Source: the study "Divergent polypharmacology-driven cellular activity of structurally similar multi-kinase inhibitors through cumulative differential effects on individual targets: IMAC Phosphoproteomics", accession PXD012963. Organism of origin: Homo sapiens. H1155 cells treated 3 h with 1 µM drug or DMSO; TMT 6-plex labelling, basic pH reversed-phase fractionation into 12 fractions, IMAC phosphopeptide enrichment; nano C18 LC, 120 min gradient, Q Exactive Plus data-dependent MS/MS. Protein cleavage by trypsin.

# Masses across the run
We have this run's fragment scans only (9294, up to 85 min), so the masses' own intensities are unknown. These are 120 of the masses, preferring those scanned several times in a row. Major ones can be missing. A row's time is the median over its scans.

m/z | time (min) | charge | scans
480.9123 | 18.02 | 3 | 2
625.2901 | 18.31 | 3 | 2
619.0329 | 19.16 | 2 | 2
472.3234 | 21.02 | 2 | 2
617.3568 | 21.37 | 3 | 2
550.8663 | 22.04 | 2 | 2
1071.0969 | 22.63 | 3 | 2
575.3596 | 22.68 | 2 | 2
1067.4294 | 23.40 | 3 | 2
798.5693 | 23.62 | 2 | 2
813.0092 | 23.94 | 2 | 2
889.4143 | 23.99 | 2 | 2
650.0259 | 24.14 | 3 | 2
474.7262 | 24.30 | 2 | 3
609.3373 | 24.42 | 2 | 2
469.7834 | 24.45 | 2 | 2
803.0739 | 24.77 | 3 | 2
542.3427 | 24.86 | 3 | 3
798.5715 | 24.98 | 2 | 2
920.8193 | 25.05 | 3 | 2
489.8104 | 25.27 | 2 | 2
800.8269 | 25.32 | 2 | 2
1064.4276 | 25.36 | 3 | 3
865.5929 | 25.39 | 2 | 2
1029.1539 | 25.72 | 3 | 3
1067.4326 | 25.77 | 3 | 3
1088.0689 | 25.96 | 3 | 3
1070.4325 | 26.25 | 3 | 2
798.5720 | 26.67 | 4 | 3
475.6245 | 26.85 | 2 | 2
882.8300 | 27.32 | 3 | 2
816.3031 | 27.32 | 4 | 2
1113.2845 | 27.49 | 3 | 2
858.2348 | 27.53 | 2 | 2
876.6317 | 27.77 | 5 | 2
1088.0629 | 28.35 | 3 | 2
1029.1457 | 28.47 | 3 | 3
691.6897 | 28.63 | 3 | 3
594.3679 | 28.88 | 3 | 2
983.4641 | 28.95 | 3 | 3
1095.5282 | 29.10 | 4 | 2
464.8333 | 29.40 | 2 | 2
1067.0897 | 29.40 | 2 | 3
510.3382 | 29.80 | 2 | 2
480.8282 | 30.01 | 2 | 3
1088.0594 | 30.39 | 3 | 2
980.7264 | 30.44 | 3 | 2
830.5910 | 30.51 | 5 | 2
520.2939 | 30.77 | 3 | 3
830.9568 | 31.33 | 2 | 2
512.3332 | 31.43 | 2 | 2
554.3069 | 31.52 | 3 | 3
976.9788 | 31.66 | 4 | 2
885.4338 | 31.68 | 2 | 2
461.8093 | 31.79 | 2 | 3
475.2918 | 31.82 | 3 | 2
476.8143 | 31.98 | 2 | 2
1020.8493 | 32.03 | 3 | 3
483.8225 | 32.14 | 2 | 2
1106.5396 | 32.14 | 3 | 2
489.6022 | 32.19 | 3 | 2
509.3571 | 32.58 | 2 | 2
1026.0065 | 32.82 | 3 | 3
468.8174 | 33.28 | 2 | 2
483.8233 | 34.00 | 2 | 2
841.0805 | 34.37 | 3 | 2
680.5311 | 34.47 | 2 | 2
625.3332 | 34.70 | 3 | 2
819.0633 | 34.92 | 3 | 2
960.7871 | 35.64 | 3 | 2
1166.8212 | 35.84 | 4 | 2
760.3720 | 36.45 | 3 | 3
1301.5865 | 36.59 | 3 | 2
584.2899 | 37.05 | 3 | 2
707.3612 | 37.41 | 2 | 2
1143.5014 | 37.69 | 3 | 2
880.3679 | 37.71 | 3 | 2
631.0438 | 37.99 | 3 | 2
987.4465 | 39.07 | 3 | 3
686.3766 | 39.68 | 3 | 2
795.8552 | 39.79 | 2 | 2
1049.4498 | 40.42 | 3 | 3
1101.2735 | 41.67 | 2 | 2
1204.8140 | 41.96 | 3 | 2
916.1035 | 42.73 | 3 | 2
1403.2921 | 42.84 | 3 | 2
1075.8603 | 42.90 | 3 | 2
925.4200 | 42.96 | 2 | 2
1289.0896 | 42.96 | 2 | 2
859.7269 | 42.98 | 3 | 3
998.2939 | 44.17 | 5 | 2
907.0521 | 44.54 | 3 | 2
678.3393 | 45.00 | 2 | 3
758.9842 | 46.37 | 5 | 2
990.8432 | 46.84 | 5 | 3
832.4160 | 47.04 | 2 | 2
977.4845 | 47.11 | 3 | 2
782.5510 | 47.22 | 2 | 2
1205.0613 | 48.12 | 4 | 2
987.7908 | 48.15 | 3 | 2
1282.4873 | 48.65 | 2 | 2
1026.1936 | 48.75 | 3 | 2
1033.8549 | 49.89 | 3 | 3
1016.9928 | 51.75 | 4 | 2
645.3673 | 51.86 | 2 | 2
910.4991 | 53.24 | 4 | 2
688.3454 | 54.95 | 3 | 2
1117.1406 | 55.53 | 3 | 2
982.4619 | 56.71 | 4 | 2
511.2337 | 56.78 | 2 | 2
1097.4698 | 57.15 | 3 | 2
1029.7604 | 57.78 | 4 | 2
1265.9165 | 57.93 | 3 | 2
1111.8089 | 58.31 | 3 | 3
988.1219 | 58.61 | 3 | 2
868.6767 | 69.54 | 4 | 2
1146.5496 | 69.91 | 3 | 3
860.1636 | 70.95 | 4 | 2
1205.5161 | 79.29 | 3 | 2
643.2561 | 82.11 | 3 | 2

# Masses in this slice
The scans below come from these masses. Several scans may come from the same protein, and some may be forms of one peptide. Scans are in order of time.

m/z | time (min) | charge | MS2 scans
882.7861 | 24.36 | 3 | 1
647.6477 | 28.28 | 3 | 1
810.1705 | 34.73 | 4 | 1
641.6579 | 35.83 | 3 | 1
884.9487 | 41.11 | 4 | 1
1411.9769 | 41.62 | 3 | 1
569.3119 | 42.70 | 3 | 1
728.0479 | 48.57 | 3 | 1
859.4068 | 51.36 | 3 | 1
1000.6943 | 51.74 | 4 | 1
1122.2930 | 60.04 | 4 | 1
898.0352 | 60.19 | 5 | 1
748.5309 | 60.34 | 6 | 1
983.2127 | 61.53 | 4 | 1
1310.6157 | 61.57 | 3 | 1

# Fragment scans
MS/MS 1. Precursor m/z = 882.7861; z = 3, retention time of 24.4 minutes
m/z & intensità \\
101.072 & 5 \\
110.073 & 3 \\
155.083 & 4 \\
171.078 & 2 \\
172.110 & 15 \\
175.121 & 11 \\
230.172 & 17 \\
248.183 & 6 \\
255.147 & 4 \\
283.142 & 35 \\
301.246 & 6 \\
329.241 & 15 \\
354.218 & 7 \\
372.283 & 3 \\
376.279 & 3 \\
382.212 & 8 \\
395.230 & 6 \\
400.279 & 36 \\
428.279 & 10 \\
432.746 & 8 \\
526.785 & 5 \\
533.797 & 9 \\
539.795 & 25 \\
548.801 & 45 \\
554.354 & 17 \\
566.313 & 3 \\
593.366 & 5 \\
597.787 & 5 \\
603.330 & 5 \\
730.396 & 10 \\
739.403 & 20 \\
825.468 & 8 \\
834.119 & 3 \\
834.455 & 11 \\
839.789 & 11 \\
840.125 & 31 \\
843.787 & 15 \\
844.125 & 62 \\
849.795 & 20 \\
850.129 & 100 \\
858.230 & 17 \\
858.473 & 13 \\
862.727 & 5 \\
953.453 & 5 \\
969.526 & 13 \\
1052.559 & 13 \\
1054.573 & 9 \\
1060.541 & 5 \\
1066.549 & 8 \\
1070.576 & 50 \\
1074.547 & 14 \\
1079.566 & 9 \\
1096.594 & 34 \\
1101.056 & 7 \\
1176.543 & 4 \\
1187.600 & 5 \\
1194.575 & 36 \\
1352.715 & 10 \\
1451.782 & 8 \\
Rank 1: [TMT6plex]-VAPGPSSGSTPGQVPGSSALSS[Phospho]PRR picked at isotope +1 [tentative]; else [TMT6plex]-VAPGPSSGSTPGQVPGSSALS[Phospho]SPRR picked at isotope +1 [doubtful]; else [TMT6plex]-VAPGPSSGSTPGQVPGSS[Phospho]ALSSPRR picked at isotope +1 [doubtful]; else [TMT6plex]-VAPGPSSGSTPGQVPGS[Phospho]SALSSPRR picked at isotope +1 [doubtful]
Source protein: Neuron navigator 1 (NAV1, Q8NEY1)
Assignments (top candidate):
101.07 Imm-Q
155.08 PG internal
175.12 y1
230.17 cleaved tag
283.14 PGQ internal
301.25 a1
329.24 b1
372.28 a2
382.21 PGQV internal
400.28 b2
428.28 y3
548.80 y11-H3PO4^2+
554.35 b4
597.79 y11^2+
739.40 y15-H3PO4^2+
825.47 b7
849.80 precursor-H3PO4^3+
850.13 precursor-H3PO4^3+ M+1
953.45 y8
969.53 b9
1052.56 b10-H2O
1070.58 b10
1074.55 y23-H3PO4^2+
1096.59 y11-H3PO4
1194.58 y11
1352.72 b13
1451.78 b14

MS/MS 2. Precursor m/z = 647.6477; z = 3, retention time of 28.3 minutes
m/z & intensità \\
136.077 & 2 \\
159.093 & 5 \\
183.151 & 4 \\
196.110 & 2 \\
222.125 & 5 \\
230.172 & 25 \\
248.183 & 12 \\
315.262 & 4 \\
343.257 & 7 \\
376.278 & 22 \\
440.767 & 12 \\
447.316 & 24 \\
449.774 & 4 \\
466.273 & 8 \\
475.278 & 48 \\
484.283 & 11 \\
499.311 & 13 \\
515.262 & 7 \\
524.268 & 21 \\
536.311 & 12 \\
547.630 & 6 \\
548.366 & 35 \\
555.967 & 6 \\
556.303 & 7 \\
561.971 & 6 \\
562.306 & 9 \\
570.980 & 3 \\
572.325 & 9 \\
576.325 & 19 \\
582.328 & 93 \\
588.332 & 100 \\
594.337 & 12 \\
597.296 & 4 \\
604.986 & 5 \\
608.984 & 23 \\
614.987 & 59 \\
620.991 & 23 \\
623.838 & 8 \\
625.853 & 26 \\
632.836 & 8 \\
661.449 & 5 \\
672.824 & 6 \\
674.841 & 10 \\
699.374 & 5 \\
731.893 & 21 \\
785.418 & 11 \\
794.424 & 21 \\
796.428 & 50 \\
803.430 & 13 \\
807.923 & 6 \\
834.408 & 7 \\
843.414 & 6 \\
Rank 1: [TMT6plex]-LSS[Phospho]AGPRS[Phospho]PYC[Carbamidomethyl]K[TMT6plex] [leaning]; else [TMT6plex]-LS[Phospho]SAGPRS[Phospho]PYC[Carbamidomethyl]K[TMT6plex] [doubtful]
Source protein: ATPase family AAA domain-containing protein 2 (ATAD2, Q6PL18)
Assignments (top candidate):
136.08 Imm-Y
230.17 cleaved tag
315.26 a1
343.26 b1
376.28 y1
440.77 b7-H3PO4^2+
499.31 b3-H3PO4
524.27 b8-H3PO4^2+
536.31 y2
614.99 precursor-H3PO4^3+
623.84 y9-H3PO4^2+
672.82 y9^2+
699.37 y3
796.43 y4

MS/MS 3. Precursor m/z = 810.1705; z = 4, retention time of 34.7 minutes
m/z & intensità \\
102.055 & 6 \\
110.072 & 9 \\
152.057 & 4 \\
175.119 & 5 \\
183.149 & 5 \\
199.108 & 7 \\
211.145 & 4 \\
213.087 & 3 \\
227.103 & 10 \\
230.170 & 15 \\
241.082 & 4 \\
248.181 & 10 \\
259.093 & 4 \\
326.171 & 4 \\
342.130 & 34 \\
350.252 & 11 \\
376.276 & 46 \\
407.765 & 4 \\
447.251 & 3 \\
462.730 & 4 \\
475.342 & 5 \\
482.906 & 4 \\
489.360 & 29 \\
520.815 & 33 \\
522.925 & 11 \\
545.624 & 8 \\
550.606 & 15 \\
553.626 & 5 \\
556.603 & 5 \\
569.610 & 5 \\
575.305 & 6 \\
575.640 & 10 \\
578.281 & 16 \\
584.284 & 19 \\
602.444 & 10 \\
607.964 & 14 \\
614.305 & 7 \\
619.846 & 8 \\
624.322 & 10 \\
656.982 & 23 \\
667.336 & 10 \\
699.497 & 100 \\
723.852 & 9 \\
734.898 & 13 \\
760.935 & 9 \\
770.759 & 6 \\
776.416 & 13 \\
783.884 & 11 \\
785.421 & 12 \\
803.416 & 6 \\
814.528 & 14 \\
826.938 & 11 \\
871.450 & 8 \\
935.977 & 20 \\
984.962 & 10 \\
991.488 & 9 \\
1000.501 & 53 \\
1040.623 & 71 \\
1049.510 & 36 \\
Rank 1: [TMT6plex]-K[TMT6plex]VSGDS[Phospho]SHTETTAEEVPEDPLLK[TMT6plex] picked at isotope +1 [tentative]; else [TMT6plex]-K[TMT6plex]VSGDSS[Phospho]HTETTAEEVPEDPLLK[TMT6plex] picked at isotope +1 [doubtful]; else [TMT6plex]-K[TMT6plex]VS[Phospho]GDSSHTETTAEEVPEDPLLK[TMT6plex] picked at isotope +1 [doubtful]
Source protein: BCL-6 corepressor (BCOR, Q6W2J9)
Assignments (top candidate):
102.06 Imm-E
110.07 Imm-H
183.15 PL-CO internal
199.11 PE-CO internal
211.15 PL internal
213.09 DP internal
227.10 PE internal
230.17 cleaved tag
241.08 EE-H2O internal
259.09 EE internal
326.17 EVP internal
342.13 PED internal
350.25 y4^2+
376.28 y1
407.77 y5^2+
489.36 y2
520.82 y7^2+
522.93 b10^3+
556.60 b11^3+
602.44 y3
619.85 b8-H3PO4^2+
656.98 b14^3+
699.50 y4
783.88 b10^2+
814.53 y5
935.98 b14-H3PO4^2+
984.96 b14^2+
1000.50 b15-H3PO4^2+
1040.62 y7

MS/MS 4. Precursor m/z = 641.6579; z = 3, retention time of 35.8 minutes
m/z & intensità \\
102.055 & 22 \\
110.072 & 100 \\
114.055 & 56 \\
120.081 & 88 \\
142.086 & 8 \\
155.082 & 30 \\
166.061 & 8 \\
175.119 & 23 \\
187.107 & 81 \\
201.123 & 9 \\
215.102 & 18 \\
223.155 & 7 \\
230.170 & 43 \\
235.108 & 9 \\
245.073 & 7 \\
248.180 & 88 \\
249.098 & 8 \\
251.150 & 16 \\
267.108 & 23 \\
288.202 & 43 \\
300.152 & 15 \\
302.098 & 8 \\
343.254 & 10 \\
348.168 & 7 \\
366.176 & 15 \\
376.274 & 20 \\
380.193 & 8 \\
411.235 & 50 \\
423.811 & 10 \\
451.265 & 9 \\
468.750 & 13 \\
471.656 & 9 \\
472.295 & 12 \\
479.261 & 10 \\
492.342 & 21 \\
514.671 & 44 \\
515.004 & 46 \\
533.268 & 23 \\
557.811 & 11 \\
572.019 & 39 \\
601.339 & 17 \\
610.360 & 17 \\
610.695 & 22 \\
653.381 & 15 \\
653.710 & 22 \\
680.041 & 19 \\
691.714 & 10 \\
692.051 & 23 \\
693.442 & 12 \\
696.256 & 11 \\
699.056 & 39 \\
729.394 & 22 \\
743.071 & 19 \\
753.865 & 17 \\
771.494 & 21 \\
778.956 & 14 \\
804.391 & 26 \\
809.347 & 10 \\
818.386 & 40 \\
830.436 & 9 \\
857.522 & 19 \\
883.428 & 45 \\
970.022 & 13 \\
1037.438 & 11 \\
Rank 1: [TMT6plex]-LEEQEEDTFRELR [confident]
Source protein: ATPase family AAA domain-containing protein 2 (ATAD2, Q6PL18)
Assignments:
102.06 Imm-E
120.08 Imm-F
175.12 y1
230.17 cleaved tag
288.20 y2
343.25 b1
411.24 y6^2+
468.75 y7^2+
472.30 b2
533.27 y8^2+
601.34 b3
729.39 b4
753.87 b10^2+
818.39 b11^2+

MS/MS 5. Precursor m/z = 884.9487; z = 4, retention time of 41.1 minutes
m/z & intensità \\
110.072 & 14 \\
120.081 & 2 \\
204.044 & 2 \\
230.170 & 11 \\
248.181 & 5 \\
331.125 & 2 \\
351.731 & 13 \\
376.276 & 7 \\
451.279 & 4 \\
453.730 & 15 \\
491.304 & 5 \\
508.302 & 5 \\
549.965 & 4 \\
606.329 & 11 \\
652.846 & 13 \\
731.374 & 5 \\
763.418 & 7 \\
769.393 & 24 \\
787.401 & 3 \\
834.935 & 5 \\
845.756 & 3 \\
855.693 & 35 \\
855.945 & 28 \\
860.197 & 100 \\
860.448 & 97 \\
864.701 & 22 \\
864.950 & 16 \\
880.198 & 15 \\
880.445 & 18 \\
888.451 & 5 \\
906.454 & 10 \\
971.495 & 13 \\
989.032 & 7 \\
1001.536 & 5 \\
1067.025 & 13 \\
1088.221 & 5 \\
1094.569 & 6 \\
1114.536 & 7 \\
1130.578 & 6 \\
Rank 1: [TMT6plex]-K[TMT6plex]DAQNSSDSS[Phospho]FEK[TMT6plex]NVEITEQLANGR picked at isotope +2 [tentative]; else [TMT6plex]-K[TMT6plex]DAQNSSDS[Phospho]SFEK[TMT6plex]NVEITEQLANGR picked at isotope +2 [doubtful]; else [TMT6plex]-K[TMT6plex]DAQNSS[Phospho]DSSFEK[TMT6plex]NVEITEQLANGR picked at isotope +2 [doubtful]
Source protein: ATPase family AAA domain-containing protein 2 (ATAD2, Q6PL18)
Assignments (top candidate):
120.08 Imm-F
230.17 cleaved tag
351.73 b2^2+
451.28 b4^2+
508.30 b5^2+
652.85 b8^2+
787.40 y7
880.20 precursor-NH3^4+
880.45 precursor-NH3^4+ M+1
888.45 y8
989.03 y15^2+
1001.54 y9
1130.58 y10

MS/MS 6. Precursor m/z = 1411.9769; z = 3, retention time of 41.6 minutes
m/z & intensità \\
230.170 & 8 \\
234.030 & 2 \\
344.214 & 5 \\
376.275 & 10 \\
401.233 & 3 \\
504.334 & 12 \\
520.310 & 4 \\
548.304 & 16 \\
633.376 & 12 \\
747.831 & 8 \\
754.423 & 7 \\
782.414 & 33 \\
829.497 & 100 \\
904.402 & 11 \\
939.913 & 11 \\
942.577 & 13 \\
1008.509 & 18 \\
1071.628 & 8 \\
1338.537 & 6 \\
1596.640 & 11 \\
Rank 1: [TMT6plex]-NGFPHPEPDC[Carbamidomethyl]NPSEAASEESNS[Phospho]EIEQEIPVEQK[TMT6plex] picked at isotope +1 [doubtful]; else [TMT6plex]-NGFPHPEPDC[Carbamidomethyl]NPSEAASEES[Phospho]NSEIEQEIPVEQK[TMT6plex] picked at isotope +1 [doubtful]; else [TMT6plex]-NGFPHPEPDC[Carbamidomethyl]NPSEAAS[Phospho]EESNSEIEQEIPVEQK[TMT6plex] picked at isotope +1 [doubtful]
Source protein: Nucleolar RNA helicase 2 (DDX21, Q9NR30)
Assignments (top candidate):
230.17 cleaved tag
344.21 b1
376.28 y1
401.23 b2
504.33 y2
520.31 a3
548.30 b3
633.38 y3
747.83 b11^2+
754.42 a5
782.41 b5
829.50 y5
904.40 b14^2+
939.91 b15^2+
942.58 y6
1008.51 b7
1071.63 y7

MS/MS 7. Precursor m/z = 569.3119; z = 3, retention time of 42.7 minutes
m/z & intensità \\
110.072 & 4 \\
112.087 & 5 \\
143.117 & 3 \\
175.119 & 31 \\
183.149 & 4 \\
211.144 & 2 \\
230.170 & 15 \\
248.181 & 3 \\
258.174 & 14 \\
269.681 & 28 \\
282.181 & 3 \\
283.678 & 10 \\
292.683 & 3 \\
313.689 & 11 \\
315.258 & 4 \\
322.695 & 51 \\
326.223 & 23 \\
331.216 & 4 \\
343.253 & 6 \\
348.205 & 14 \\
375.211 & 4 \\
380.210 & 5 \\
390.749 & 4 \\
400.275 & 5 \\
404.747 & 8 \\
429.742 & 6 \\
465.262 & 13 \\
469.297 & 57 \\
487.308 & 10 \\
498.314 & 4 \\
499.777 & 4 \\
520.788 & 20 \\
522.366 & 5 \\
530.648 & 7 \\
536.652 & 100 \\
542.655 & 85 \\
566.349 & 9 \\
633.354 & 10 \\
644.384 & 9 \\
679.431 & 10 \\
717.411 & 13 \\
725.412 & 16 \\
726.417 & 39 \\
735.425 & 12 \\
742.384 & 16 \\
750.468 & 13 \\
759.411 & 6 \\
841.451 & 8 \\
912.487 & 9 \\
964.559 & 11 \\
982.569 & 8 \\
Rank 1: [TMT6plex]-LGS[Phospho]PLAVDEALRR [confident]
Source protein: [F-actin]-monooxygenase MICAL3 (MICAL3, Q7RTP6)
Assignments:
112.09 Imm-R-NH3
175.12 y1
183.15 PL-CO internal
211.14 PL internal
230.17 cleaved tag
258.17 y4^2+
282.18 PLA internal
313.69 y5-H2O^2+
315.26 a1
322.70 y5^2+
331.22 y2
343.25 b1
380.21 y6^2+
400.28 b2
429.74 y7^2+
465.26 y8^2+
469.30 b3-H3PO4
498.31 y4-NH3
536.65 precursor-H3PO4^3+
566.35 b4-H3PO4
633.35 y12-H3PO4^2+
644.38 y5
679.43 b5-H3PO4
742.38 y6-NH3
750.47 b6-H3PO4
759.41 y6
841.45 y7-NH3
912.49 y8-NH3
964.56 b8-H3PO4

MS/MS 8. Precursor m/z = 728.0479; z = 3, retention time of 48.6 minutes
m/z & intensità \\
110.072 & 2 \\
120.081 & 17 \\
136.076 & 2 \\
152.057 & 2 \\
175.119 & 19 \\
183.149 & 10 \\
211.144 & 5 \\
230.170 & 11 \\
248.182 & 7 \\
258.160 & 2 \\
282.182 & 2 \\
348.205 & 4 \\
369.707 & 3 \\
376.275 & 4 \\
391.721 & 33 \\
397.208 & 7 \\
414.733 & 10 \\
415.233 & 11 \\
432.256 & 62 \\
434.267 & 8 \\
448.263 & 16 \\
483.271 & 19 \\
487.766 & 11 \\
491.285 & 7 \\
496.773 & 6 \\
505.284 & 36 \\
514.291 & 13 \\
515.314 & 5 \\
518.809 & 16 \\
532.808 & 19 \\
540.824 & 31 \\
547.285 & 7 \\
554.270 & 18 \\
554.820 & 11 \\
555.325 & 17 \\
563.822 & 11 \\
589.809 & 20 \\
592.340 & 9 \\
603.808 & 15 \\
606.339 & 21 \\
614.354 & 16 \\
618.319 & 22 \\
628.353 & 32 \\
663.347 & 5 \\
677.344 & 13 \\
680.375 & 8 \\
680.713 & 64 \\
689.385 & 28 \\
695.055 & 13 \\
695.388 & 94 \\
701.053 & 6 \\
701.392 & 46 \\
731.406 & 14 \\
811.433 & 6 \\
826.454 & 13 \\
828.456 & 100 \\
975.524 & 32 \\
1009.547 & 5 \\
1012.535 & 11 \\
Rank 1: [TMT6plex]-ERPT[Phospho]SLNVFPLADGTVR picked at isotope +1 [leaning]; else [TMT6plex]-ERPTS[Phospho]LNVFPLADGTVR picked at isotope +1 [doubtful]
Source protein: C-Jun-amino-terminal kinase-interacting protein 3 (MAPK8IP3, Q9UPT6)
Assignments (top candidate):
120.08 Imm-F
175.12 y1
183.15 PL-CO internal
211.14 PL internal
230.17 cleaved tag
258.16 b2^2+
282.18 PLA internal
348.21 b4-H3PO4^2+
391.72 b5-H3PO4^2+
397.21 PLAD internal
414.73 y8^2+
415.23 y4-NH3
432.26 y4
448.26 b6-H3PO4^2+
505.28 b7-H3PO4^2+
515.31 b2
547.29 y5
554.27 b7^2+
554.82 b8-H3PO4^2+
555.33 b8-H3PO4^2+ M+1
603.81 b8^2+
618.32 y6
628.35 b9-H3PO4^2+
677.34 b9^2+
695.06 precursor-H3PO4^3+
695.39 precursor-H3PO4^3+ M+1
731.41 y7
811.43 y8-NH3
826.45 b13-H3PO4^2+
828.46 y8
975.52 y9

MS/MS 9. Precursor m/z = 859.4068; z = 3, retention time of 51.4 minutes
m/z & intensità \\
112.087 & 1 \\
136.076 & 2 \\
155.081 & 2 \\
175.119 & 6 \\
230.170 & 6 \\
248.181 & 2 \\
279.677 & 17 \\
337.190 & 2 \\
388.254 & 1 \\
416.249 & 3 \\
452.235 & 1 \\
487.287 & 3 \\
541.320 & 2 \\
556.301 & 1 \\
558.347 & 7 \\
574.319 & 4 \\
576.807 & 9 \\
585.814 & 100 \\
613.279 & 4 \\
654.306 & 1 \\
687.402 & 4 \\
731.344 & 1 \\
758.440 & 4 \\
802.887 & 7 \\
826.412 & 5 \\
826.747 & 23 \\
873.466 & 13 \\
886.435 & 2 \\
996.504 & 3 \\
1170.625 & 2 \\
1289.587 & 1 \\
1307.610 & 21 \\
Rank 1: [TMT6plex]-WASLADS[Phospho]YSDPGLTEDGLGRR picked at isotope +1 [tentative]; else [TMT6plex]-WASLADSYS[Phospho]DPGLTEDGLGRR picked at isotope +1 [tentative]
Source protein: Centrosomal protein of 170 kDa protein B (CEP170B, Q9Y4F5)
Assignments (top candidate):
112.09 Imm-R-NH3
136.08 Imm-Y
155.08 PG internal
175.12 y1
230.17 cleaved tag
279.68 y5^2+
337.19 y6^2+
388.25 a1
416.25 b1
452.24 y8^2+
487.29 b2
541.32 y5-NH3
558.35 y5
574.32 b3
576.81 y11-H2O^2+
585.81 y11^2+
613.28 PGLTED internal
687.40 b4
758.44 b5
802.89 y15-H3PO4^2+
826.41 precursor-H3PO4^3+
826.75 precursor-H3PO4^3+ M+1
873.47 b6
886.44 y8-NH3
1170.63 y11
1307.61 b10-H3PO4

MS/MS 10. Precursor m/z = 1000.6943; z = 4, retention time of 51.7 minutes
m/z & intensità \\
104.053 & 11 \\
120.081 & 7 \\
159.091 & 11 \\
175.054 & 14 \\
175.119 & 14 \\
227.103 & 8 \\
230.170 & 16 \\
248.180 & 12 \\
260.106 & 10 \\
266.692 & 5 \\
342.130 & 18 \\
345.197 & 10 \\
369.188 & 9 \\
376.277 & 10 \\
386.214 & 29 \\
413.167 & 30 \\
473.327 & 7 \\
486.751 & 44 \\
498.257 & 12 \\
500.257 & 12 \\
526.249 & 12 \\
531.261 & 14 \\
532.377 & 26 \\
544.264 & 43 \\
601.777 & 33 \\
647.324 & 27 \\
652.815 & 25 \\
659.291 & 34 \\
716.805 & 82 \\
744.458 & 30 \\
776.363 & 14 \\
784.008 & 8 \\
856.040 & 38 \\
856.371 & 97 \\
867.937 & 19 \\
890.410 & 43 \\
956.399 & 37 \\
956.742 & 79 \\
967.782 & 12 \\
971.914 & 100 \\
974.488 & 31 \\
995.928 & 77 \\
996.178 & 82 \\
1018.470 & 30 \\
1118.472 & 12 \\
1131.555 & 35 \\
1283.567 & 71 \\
Rank 1: [TMT6plex]-DGEGRIDDDDDERENFEITDWDLQNEFNPNR picked at isotope +2 [fairly confident]; else [TMT6plex]-DGEGRIDDDDDEREN[Deamidated]FEITDWDLQNEFNPNR picked at isotope +1 [doubtful]
Source protein: Tuftelin-interacting protein 11 (TFIP11, Q9UBB9)
Assignments (top candidate):
120.08 Imm-F
159.09 Imm-W
175.12 y1
230.17 cleaved tag
345.20 b1
369.19 y3-NH3
386.21 y3
486.75 b7^2+
500.26 y4
531.26 b3
544.26 b8^2+
601.78 b9^2+
647.32 y5
659.29 b10^2+
716.81 b11^2+
776.36 y6
784.01 b18^3+
856.04 b20^3+
856.37 b20^3+ M+1
890.41 y7
956.40 b22^3+
956.74 b22^3+ M+1
971.91 b15-H2O^2+
995.93 precursor-NH3^4+
996.18 precursor-NH3^4+ M+1
1018.47 y8
1131.56 y9

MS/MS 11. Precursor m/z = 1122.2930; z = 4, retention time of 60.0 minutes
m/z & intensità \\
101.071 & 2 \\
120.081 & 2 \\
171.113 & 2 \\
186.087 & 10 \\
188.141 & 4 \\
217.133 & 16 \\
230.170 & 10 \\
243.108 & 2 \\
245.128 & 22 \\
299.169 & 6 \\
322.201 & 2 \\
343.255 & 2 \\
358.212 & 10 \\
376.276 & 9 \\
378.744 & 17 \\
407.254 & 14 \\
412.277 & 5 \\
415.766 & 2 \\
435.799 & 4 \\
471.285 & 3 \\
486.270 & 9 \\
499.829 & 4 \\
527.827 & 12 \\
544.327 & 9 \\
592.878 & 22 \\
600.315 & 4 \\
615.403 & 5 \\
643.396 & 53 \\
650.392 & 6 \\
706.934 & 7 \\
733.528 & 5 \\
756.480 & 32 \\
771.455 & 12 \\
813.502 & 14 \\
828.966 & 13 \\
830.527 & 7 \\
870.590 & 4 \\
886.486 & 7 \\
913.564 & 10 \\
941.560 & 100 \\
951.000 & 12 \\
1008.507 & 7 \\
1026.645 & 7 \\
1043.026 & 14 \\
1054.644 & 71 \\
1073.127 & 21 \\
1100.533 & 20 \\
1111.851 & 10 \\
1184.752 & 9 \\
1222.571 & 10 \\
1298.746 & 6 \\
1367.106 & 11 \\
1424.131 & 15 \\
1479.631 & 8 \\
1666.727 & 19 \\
Rank 1: [TMT6plex]-LGGSVLGQIPFLQNC[Carbamidomethyl]EDEDS[Phospho]DEDDELDSVQHK[TMT6plex]K[TMT6plex] picked at isotope +2 [fairly confident]
Source protein: Striatin-4 (STRN4, Q9NRL3)
Assignments:
101.07 Imm-Q
120.08 Imm-F
171.11 LG internal
186.09 GQ internal
217.13 PF-CO internal
230.17 cleaved tag
243.11 QN internal
245.13 PF internal
299.17 LGQ internal
343.26 b1
358.21 IPF internal
376.28 y1
435.80 y3^2+
486.27 QIPF internal
499.83 y4^2+
544.33 b4
592.88 y6^2+
600.32 PFLQN internal
615.40 a5
643.40 b5
650.39 y7^2+
706.93 y8^2+
733.53 y2
756.48 b6
771.46 y9^2+
813.50 b7
828.97 y10^2+
870.59 y3
886.49 y11^2+
913.56 a8
941.56 b8
951.00 y12^2+
1008.51 y13^2+
1026.65 a9
1043.03 y14-H3PO4^2+
1054.64 b9
1100.53 y15-H3PO4^2+
1184.75 y6
1222.57 y17-H3PO4^2+
1367.11 y19-H3PO4^2+
1424.13 y20-H3PO4^2+

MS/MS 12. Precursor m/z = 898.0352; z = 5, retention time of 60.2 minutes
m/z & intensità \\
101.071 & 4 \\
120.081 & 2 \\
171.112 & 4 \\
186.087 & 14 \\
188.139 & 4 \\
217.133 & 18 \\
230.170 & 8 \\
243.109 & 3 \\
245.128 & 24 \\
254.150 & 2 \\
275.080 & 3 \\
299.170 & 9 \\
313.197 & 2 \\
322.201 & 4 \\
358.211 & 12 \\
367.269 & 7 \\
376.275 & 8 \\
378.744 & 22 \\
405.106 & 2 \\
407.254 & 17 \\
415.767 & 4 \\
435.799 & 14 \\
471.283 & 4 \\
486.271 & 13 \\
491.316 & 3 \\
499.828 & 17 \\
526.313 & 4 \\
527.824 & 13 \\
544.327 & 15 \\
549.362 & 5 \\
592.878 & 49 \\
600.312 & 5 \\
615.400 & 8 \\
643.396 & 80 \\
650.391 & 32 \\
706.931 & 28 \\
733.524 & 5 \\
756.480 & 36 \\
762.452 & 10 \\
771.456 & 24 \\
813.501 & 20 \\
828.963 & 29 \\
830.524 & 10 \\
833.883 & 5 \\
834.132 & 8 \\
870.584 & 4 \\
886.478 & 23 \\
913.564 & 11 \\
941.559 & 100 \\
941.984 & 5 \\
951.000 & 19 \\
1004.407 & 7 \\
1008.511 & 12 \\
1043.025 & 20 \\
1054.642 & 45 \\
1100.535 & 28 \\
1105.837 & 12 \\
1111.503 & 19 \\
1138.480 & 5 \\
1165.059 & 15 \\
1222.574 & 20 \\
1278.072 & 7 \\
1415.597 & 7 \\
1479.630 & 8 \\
Rank 1: [TMT6plex]-LGGSVLGQIPFLQNC[Carbamidomethyl]EDEDS[Phospho]DEDDELDSVQHK[TMT6plex]K[TMT6plex] picked at isotope +2 [fairly confident]; else [TMT6plex]-LGGSVLGQIPFLQN[Deamidated]C[Carbamidomethyl]EDEDS[Phospho]DEDDELDSVQHK[TMT6plex]K[TMT6plex] picked at isotope +1 [doubtful]
Source protein: Striatin-4 (STRN4, Q9NRL3)
Assignments (top candidate):
101.07 Imm-Q
120.08 Imm-F
171.11 LG internal
186.09 GQ internal
217.13 PF-CO internal
230.17 cleaved tag
243.11 QN internal
245.13 PF internal
275.08 NC[Carbamidomethyl] internal
299.17 LGQ internal
358.21 IPF internal
367.27 y2^2+
376.28 y1
405.11 C[Carbamidomethyl]ED internal
435.80 y3^2+
486.27 QIPF internal
491.32 y4-NH3^2+
499.83 y4^2+
526.31 b4-H2O
544.33 b4
549.36 y5^2+
592.88 y6^2+
600.31 PFLQN internal
615.40 a5
643.40 b5
650.39 y7^2+
706.93 y8^2+
733.52 y2
756.48 b6
762.45 y9-H2O^2+
771.46 y9^2+
813.50 b7
828.96 y10^2+
870.58 y3
886.48 y11^2+
913.56 a8
941.56 b8
951.00 y12^2+
1008.51 y13^2+
1043.03 y14-H3PO4^2+
1054.64 b9
1100.54 y15-H3PO4^2+
1165.06 y16-H3PO4^2+
1222.57 y17-H3PO4^2+

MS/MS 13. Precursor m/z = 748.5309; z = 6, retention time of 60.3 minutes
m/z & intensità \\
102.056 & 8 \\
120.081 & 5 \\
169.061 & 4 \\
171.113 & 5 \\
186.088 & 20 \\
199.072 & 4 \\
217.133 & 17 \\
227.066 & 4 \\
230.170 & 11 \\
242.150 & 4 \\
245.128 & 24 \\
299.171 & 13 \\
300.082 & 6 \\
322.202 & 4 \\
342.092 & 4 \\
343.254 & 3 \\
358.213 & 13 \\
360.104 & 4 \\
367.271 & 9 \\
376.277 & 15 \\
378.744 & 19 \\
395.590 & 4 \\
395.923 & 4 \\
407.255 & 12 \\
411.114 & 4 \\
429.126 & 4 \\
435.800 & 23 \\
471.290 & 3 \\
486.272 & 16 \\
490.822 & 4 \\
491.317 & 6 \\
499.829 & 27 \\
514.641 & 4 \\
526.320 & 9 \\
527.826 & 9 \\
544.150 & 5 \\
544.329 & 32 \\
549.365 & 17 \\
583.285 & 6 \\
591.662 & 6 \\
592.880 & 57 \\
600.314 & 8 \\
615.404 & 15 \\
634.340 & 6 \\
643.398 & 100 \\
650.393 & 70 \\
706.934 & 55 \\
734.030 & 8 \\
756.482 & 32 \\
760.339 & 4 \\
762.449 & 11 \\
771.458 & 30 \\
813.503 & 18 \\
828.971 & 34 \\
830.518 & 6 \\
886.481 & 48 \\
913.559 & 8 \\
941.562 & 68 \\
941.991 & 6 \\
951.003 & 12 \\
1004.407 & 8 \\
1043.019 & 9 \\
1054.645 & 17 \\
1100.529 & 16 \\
Rank 1: [TMT6plex]-LGGSVLGQIPFLQNC[Carbamidomethyl]EDEDS[Phospho]DEDDELDSVQHK[TMT6plex]K[TMT6plex] picked at isotope +2 [fairly confident]
Source protein: Striatin-4 (STRN4, Q9NRL3)
Assignments:
102.06 Imm-E
120.08 Imm-F
171.11 LG internal
186.09 GQ internal
217.13 PF-CO internal
230.17 cleaved tag
242.15 QI internal
245.13 PF internal
299.17 LGQ internal
342.09 DED-H2O internal
343.25 b1
358.21 IPF internal
360.10 DED internal
367.27 y2^2+
376.28 y1
395.59 y6^3+
395.92 y6^3+ M+1
435.80 y3^2+
486.27 QIPF internal
491.32 y4-NH3^2+
499.83 y4^2+
514.64 y9^3+
526.32 b4-H2O
544.33 b4
549.37 y5^2+
592.88 y6^2+
600.31 PFLQN internal
615.40 a5
634.34 y12^3+
643.40 b5
650.39 y7^2+
706.93 y8^2+
756.48 b6
762.45 y9-H2O^2+
771.46 y9^2+
813.50 b7
828.97 y10^2+
886.48 y11^2+
941.56 b8
951.00 y12^2+
1054.65 b9

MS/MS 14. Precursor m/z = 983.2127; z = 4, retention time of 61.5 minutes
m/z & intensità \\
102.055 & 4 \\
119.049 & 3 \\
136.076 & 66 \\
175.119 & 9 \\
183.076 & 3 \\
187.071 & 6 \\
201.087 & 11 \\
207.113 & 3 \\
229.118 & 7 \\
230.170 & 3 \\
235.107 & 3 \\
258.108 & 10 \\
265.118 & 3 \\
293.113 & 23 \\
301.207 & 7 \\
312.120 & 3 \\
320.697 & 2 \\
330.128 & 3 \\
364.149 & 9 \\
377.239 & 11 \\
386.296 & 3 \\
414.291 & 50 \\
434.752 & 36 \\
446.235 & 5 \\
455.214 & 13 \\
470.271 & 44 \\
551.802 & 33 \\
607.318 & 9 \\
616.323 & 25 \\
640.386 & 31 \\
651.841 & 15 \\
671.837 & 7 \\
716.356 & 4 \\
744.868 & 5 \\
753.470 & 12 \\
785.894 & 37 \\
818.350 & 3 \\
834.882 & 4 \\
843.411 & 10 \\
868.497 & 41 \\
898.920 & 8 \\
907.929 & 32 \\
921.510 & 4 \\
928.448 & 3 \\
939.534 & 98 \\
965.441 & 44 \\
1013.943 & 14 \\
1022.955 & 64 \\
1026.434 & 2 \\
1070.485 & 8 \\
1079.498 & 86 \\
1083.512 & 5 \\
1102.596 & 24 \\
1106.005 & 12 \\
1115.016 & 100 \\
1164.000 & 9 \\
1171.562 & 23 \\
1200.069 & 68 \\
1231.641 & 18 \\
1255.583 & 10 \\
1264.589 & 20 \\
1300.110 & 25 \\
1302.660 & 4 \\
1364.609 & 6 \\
Rank 1: [TMT6plex]-AIPELDAYEAEGLALDDEDVEELTAS[Phospho]QREAAER picked at isotope +2 [fairly confident]; else [TMT6plex]-AIPELDAYEAEGLALDDEDVEELT[Phospho]ASQREAAER picked at isotope +2 [doubtful]
Source protein: DNA replication licensing factor MCM2 (MCM2, P49736)
Assignments (top candidate):
102.06 Imm-E
136.08 Imm-Y
175.12 y1
183.08 EA-H2O internal
187.07 DA internal
201.09 EA internal
207.11 AY-CO internal
229.12 LD internal
230.17 cleaved tag
235.11 AY internal
258.11 AEG internal
265.12 YE-CO internal
293.11 YE internal
301.21 b1
312.12 EAE-H2O internal
330.13 EAE internal
364.15 AYE internal
386.30 a2
414.29 b2
446.24 y4
455.21 PELD internal
607.32 y11-H3PO4^2+
640.39 b4
671.84 y12-H3PO4^2+
753.47 b5
785.89 y14-H3PO4^2+
834.88 y14^2+
843.41 y15-H3PO4^2+
868.50 b6
907.93 y16-H3PO4^2+
939.53 b7
965.44 y17-H3PO4^2+
1022.96 y18-H3PO4^2+
1026.43 y8
1079.50 y19-H3PO4^2+
1102.60 b8
1115.02 y20-H3PO4^2+
1164.00 y20^2+
1171.56 y21-H3PO4^2+
1200.07 y22-H3PO4^2+
1231.64 b9
1264.59 y23-H3PO4^2+
1300.11 y24-H3PO4^2+

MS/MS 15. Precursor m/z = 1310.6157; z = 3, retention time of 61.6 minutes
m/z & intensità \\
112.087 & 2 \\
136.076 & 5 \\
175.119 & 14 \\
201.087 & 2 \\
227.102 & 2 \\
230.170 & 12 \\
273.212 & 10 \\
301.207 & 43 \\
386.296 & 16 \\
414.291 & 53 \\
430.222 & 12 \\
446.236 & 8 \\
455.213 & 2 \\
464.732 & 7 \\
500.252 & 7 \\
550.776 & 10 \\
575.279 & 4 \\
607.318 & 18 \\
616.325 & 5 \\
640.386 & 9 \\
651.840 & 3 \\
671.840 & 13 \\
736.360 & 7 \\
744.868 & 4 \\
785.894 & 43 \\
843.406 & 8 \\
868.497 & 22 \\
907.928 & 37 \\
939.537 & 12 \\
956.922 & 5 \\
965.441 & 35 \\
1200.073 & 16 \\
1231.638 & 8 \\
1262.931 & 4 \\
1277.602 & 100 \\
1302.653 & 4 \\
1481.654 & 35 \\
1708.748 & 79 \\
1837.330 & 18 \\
Rank 1: [TMT6plex]-AIPELDAYEAEGLALDDEDVEELTAS[Phospho]QREAAER picked at isotope +2 [fairly confident]; else [TMT6plex]-AIPELDAYEAEGLALDDEDVEELT[Phospho]ASQREAAER picked at isotope +2 [doubtful]
Source protein: DNA replication licensing factor MCM2 (MCM2, P49736)
Assignments (top candidate):
112.09 Imm-R-NH3
136.08 Imm-Y
175.12 y1
201.09 EA internal
227.10 PE internal
230.17 cleaved tag
273.21 a1
301.21 b1
386.30 a2
414.29 b2
430.22 y7^2+
446.24 y4
455.21 PELD internal
464.73 y8-H3PO4^2+
500.25 y9-H3PO4^2+
550.78 y10-H3PO4^2+
575.28 y5
607.32 y11-H3PO4^2+
640.39 b4
671.84 y12-H3PO4^2+
736.36 y13-H3PO4^2+
785.89 y14-H3PO4^2+
843.41 y15-H3PO4^2+
868.50 b6
907.93 y16-H3PO4^2+
939.54 b7
956.92 y16^2+
965.44 y17-H3PO4^2+
1200.07 y22-H3PO4^2+
1231.64 b9

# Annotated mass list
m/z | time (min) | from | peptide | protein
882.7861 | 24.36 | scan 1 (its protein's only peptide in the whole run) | [TMT6plex]-VAPGPSSGSTPGQVPGSSALSS[Phospho]PRR picked at isotope +1 (site uncertain) | NAV1 (rests on one peptide)
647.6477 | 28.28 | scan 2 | [TMT6plex]-LSS[Phospho]AGPRS[Phospho]PYC[Carbamidomethyl]K[TMT6plex] (site uncertain) | ATAD2
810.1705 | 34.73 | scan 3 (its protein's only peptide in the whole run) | [TMT6plex]-K[TMT6plex]VSGDS[Phospho]SHTETTAEEVPEDPLLK[TMT6plex] picked at isotope +1 (site uncertain) | BCOR (rests on one peptide)
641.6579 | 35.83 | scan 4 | [TMT6plex]-LEEQEEDTFRELR | ATAD2
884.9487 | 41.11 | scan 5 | [TMT6plex]-K[TMT6plex]DAQNSSDSS[Phospho]FEK[TMT6plex]NVEITEQLANGR picked at isotope +2 (site uncertain) | ATAD2
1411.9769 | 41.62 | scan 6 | [TMT6plex]-NGFPHPEPDC[Carbamidomethyl]NPSEAASEESNS[Phospho]EIEQEIPVEQK[TMT6plex] picked at isotope +1 (site uncertain) | DDX21
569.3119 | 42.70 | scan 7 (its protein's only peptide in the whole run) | [TMT6plex]-LGS[Phospho]PLAVDEALRR | MICAL3 (rests on one peptide)
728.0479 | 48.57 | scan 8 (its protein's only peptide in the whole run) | [TMT6plex]-ERPT[Phospho]SLNVFPLADGTVR picked at isotope +1 (site uncertain) | MAPK8IP3 (rests on one peptide)
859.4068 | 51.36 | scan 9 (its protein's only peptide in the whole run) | [TMT6plex]-WASLADS[Phospho]YSDPGLTEDGLGRR picked at isotope +1 (site uncertain) | CEP170B (rests on one peptide)
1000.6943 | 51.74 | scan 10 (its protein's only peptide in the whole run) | [TMT6plex]-DGEGRIDDDDDERENFEITDWDLQNEFNPNR picked at isotope +2 | TFIP11 (rests on one peptide)
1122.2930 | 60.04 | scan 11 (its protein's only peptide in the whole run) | [TMT6plex]-LGGSVLGQIPFLQNC[Carbamidomethyl]EDEDS[Phospho]DEDDELDSVQHK[TMT6plex]K[TMT6plex] picked at isotope +2 | STRN4 (rests on one peptide)
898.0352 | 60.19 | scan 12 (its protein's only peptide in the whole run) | [TMT6plex]-LGGSVLGQIPFLQNC[Carbamidomethyl]EDEDS[Phospho]DEDDELDSVQHK[TMT6plex]K[TMT6plex] picked at isotope +2 | STRN4 (rests on one peptide)
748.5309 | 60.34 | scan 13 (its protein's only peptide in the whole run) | [TMT6plex]-LGGSVLGQIPFLQNC[Carbamidomethyl]EDEDS[Phospho]DEDDELDSVQHK[TMT6plex]K[TMT6plex] picked at isotope +2 | STRN4 (rests on one peptide)
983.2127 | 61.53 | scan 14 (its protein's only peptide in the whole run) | [TMT6plex]-AIPELDAYEAEGLALDDEDVEELTAS[Phospho]QREAAER picked at isotope +2 (site uncertain) | MCM2 (rests on one peptide)
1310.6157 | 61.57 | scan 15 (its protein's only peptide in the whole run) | [TMT6plex]-AIPELDAYEAEGLALDDEDVEELTAS[Phospho]QREAAER picked at isotope +2 (site uncertain) | MCM2 (rests on one peptide)

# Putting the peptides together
- Scans 2, 4 and 5: 3 peptides of ATPase family AAA domain-containing protein 2 (ATAD2, Q6PL18). These scans cover residues 79-103, 335-346 and 978-990 of its 1390 residues.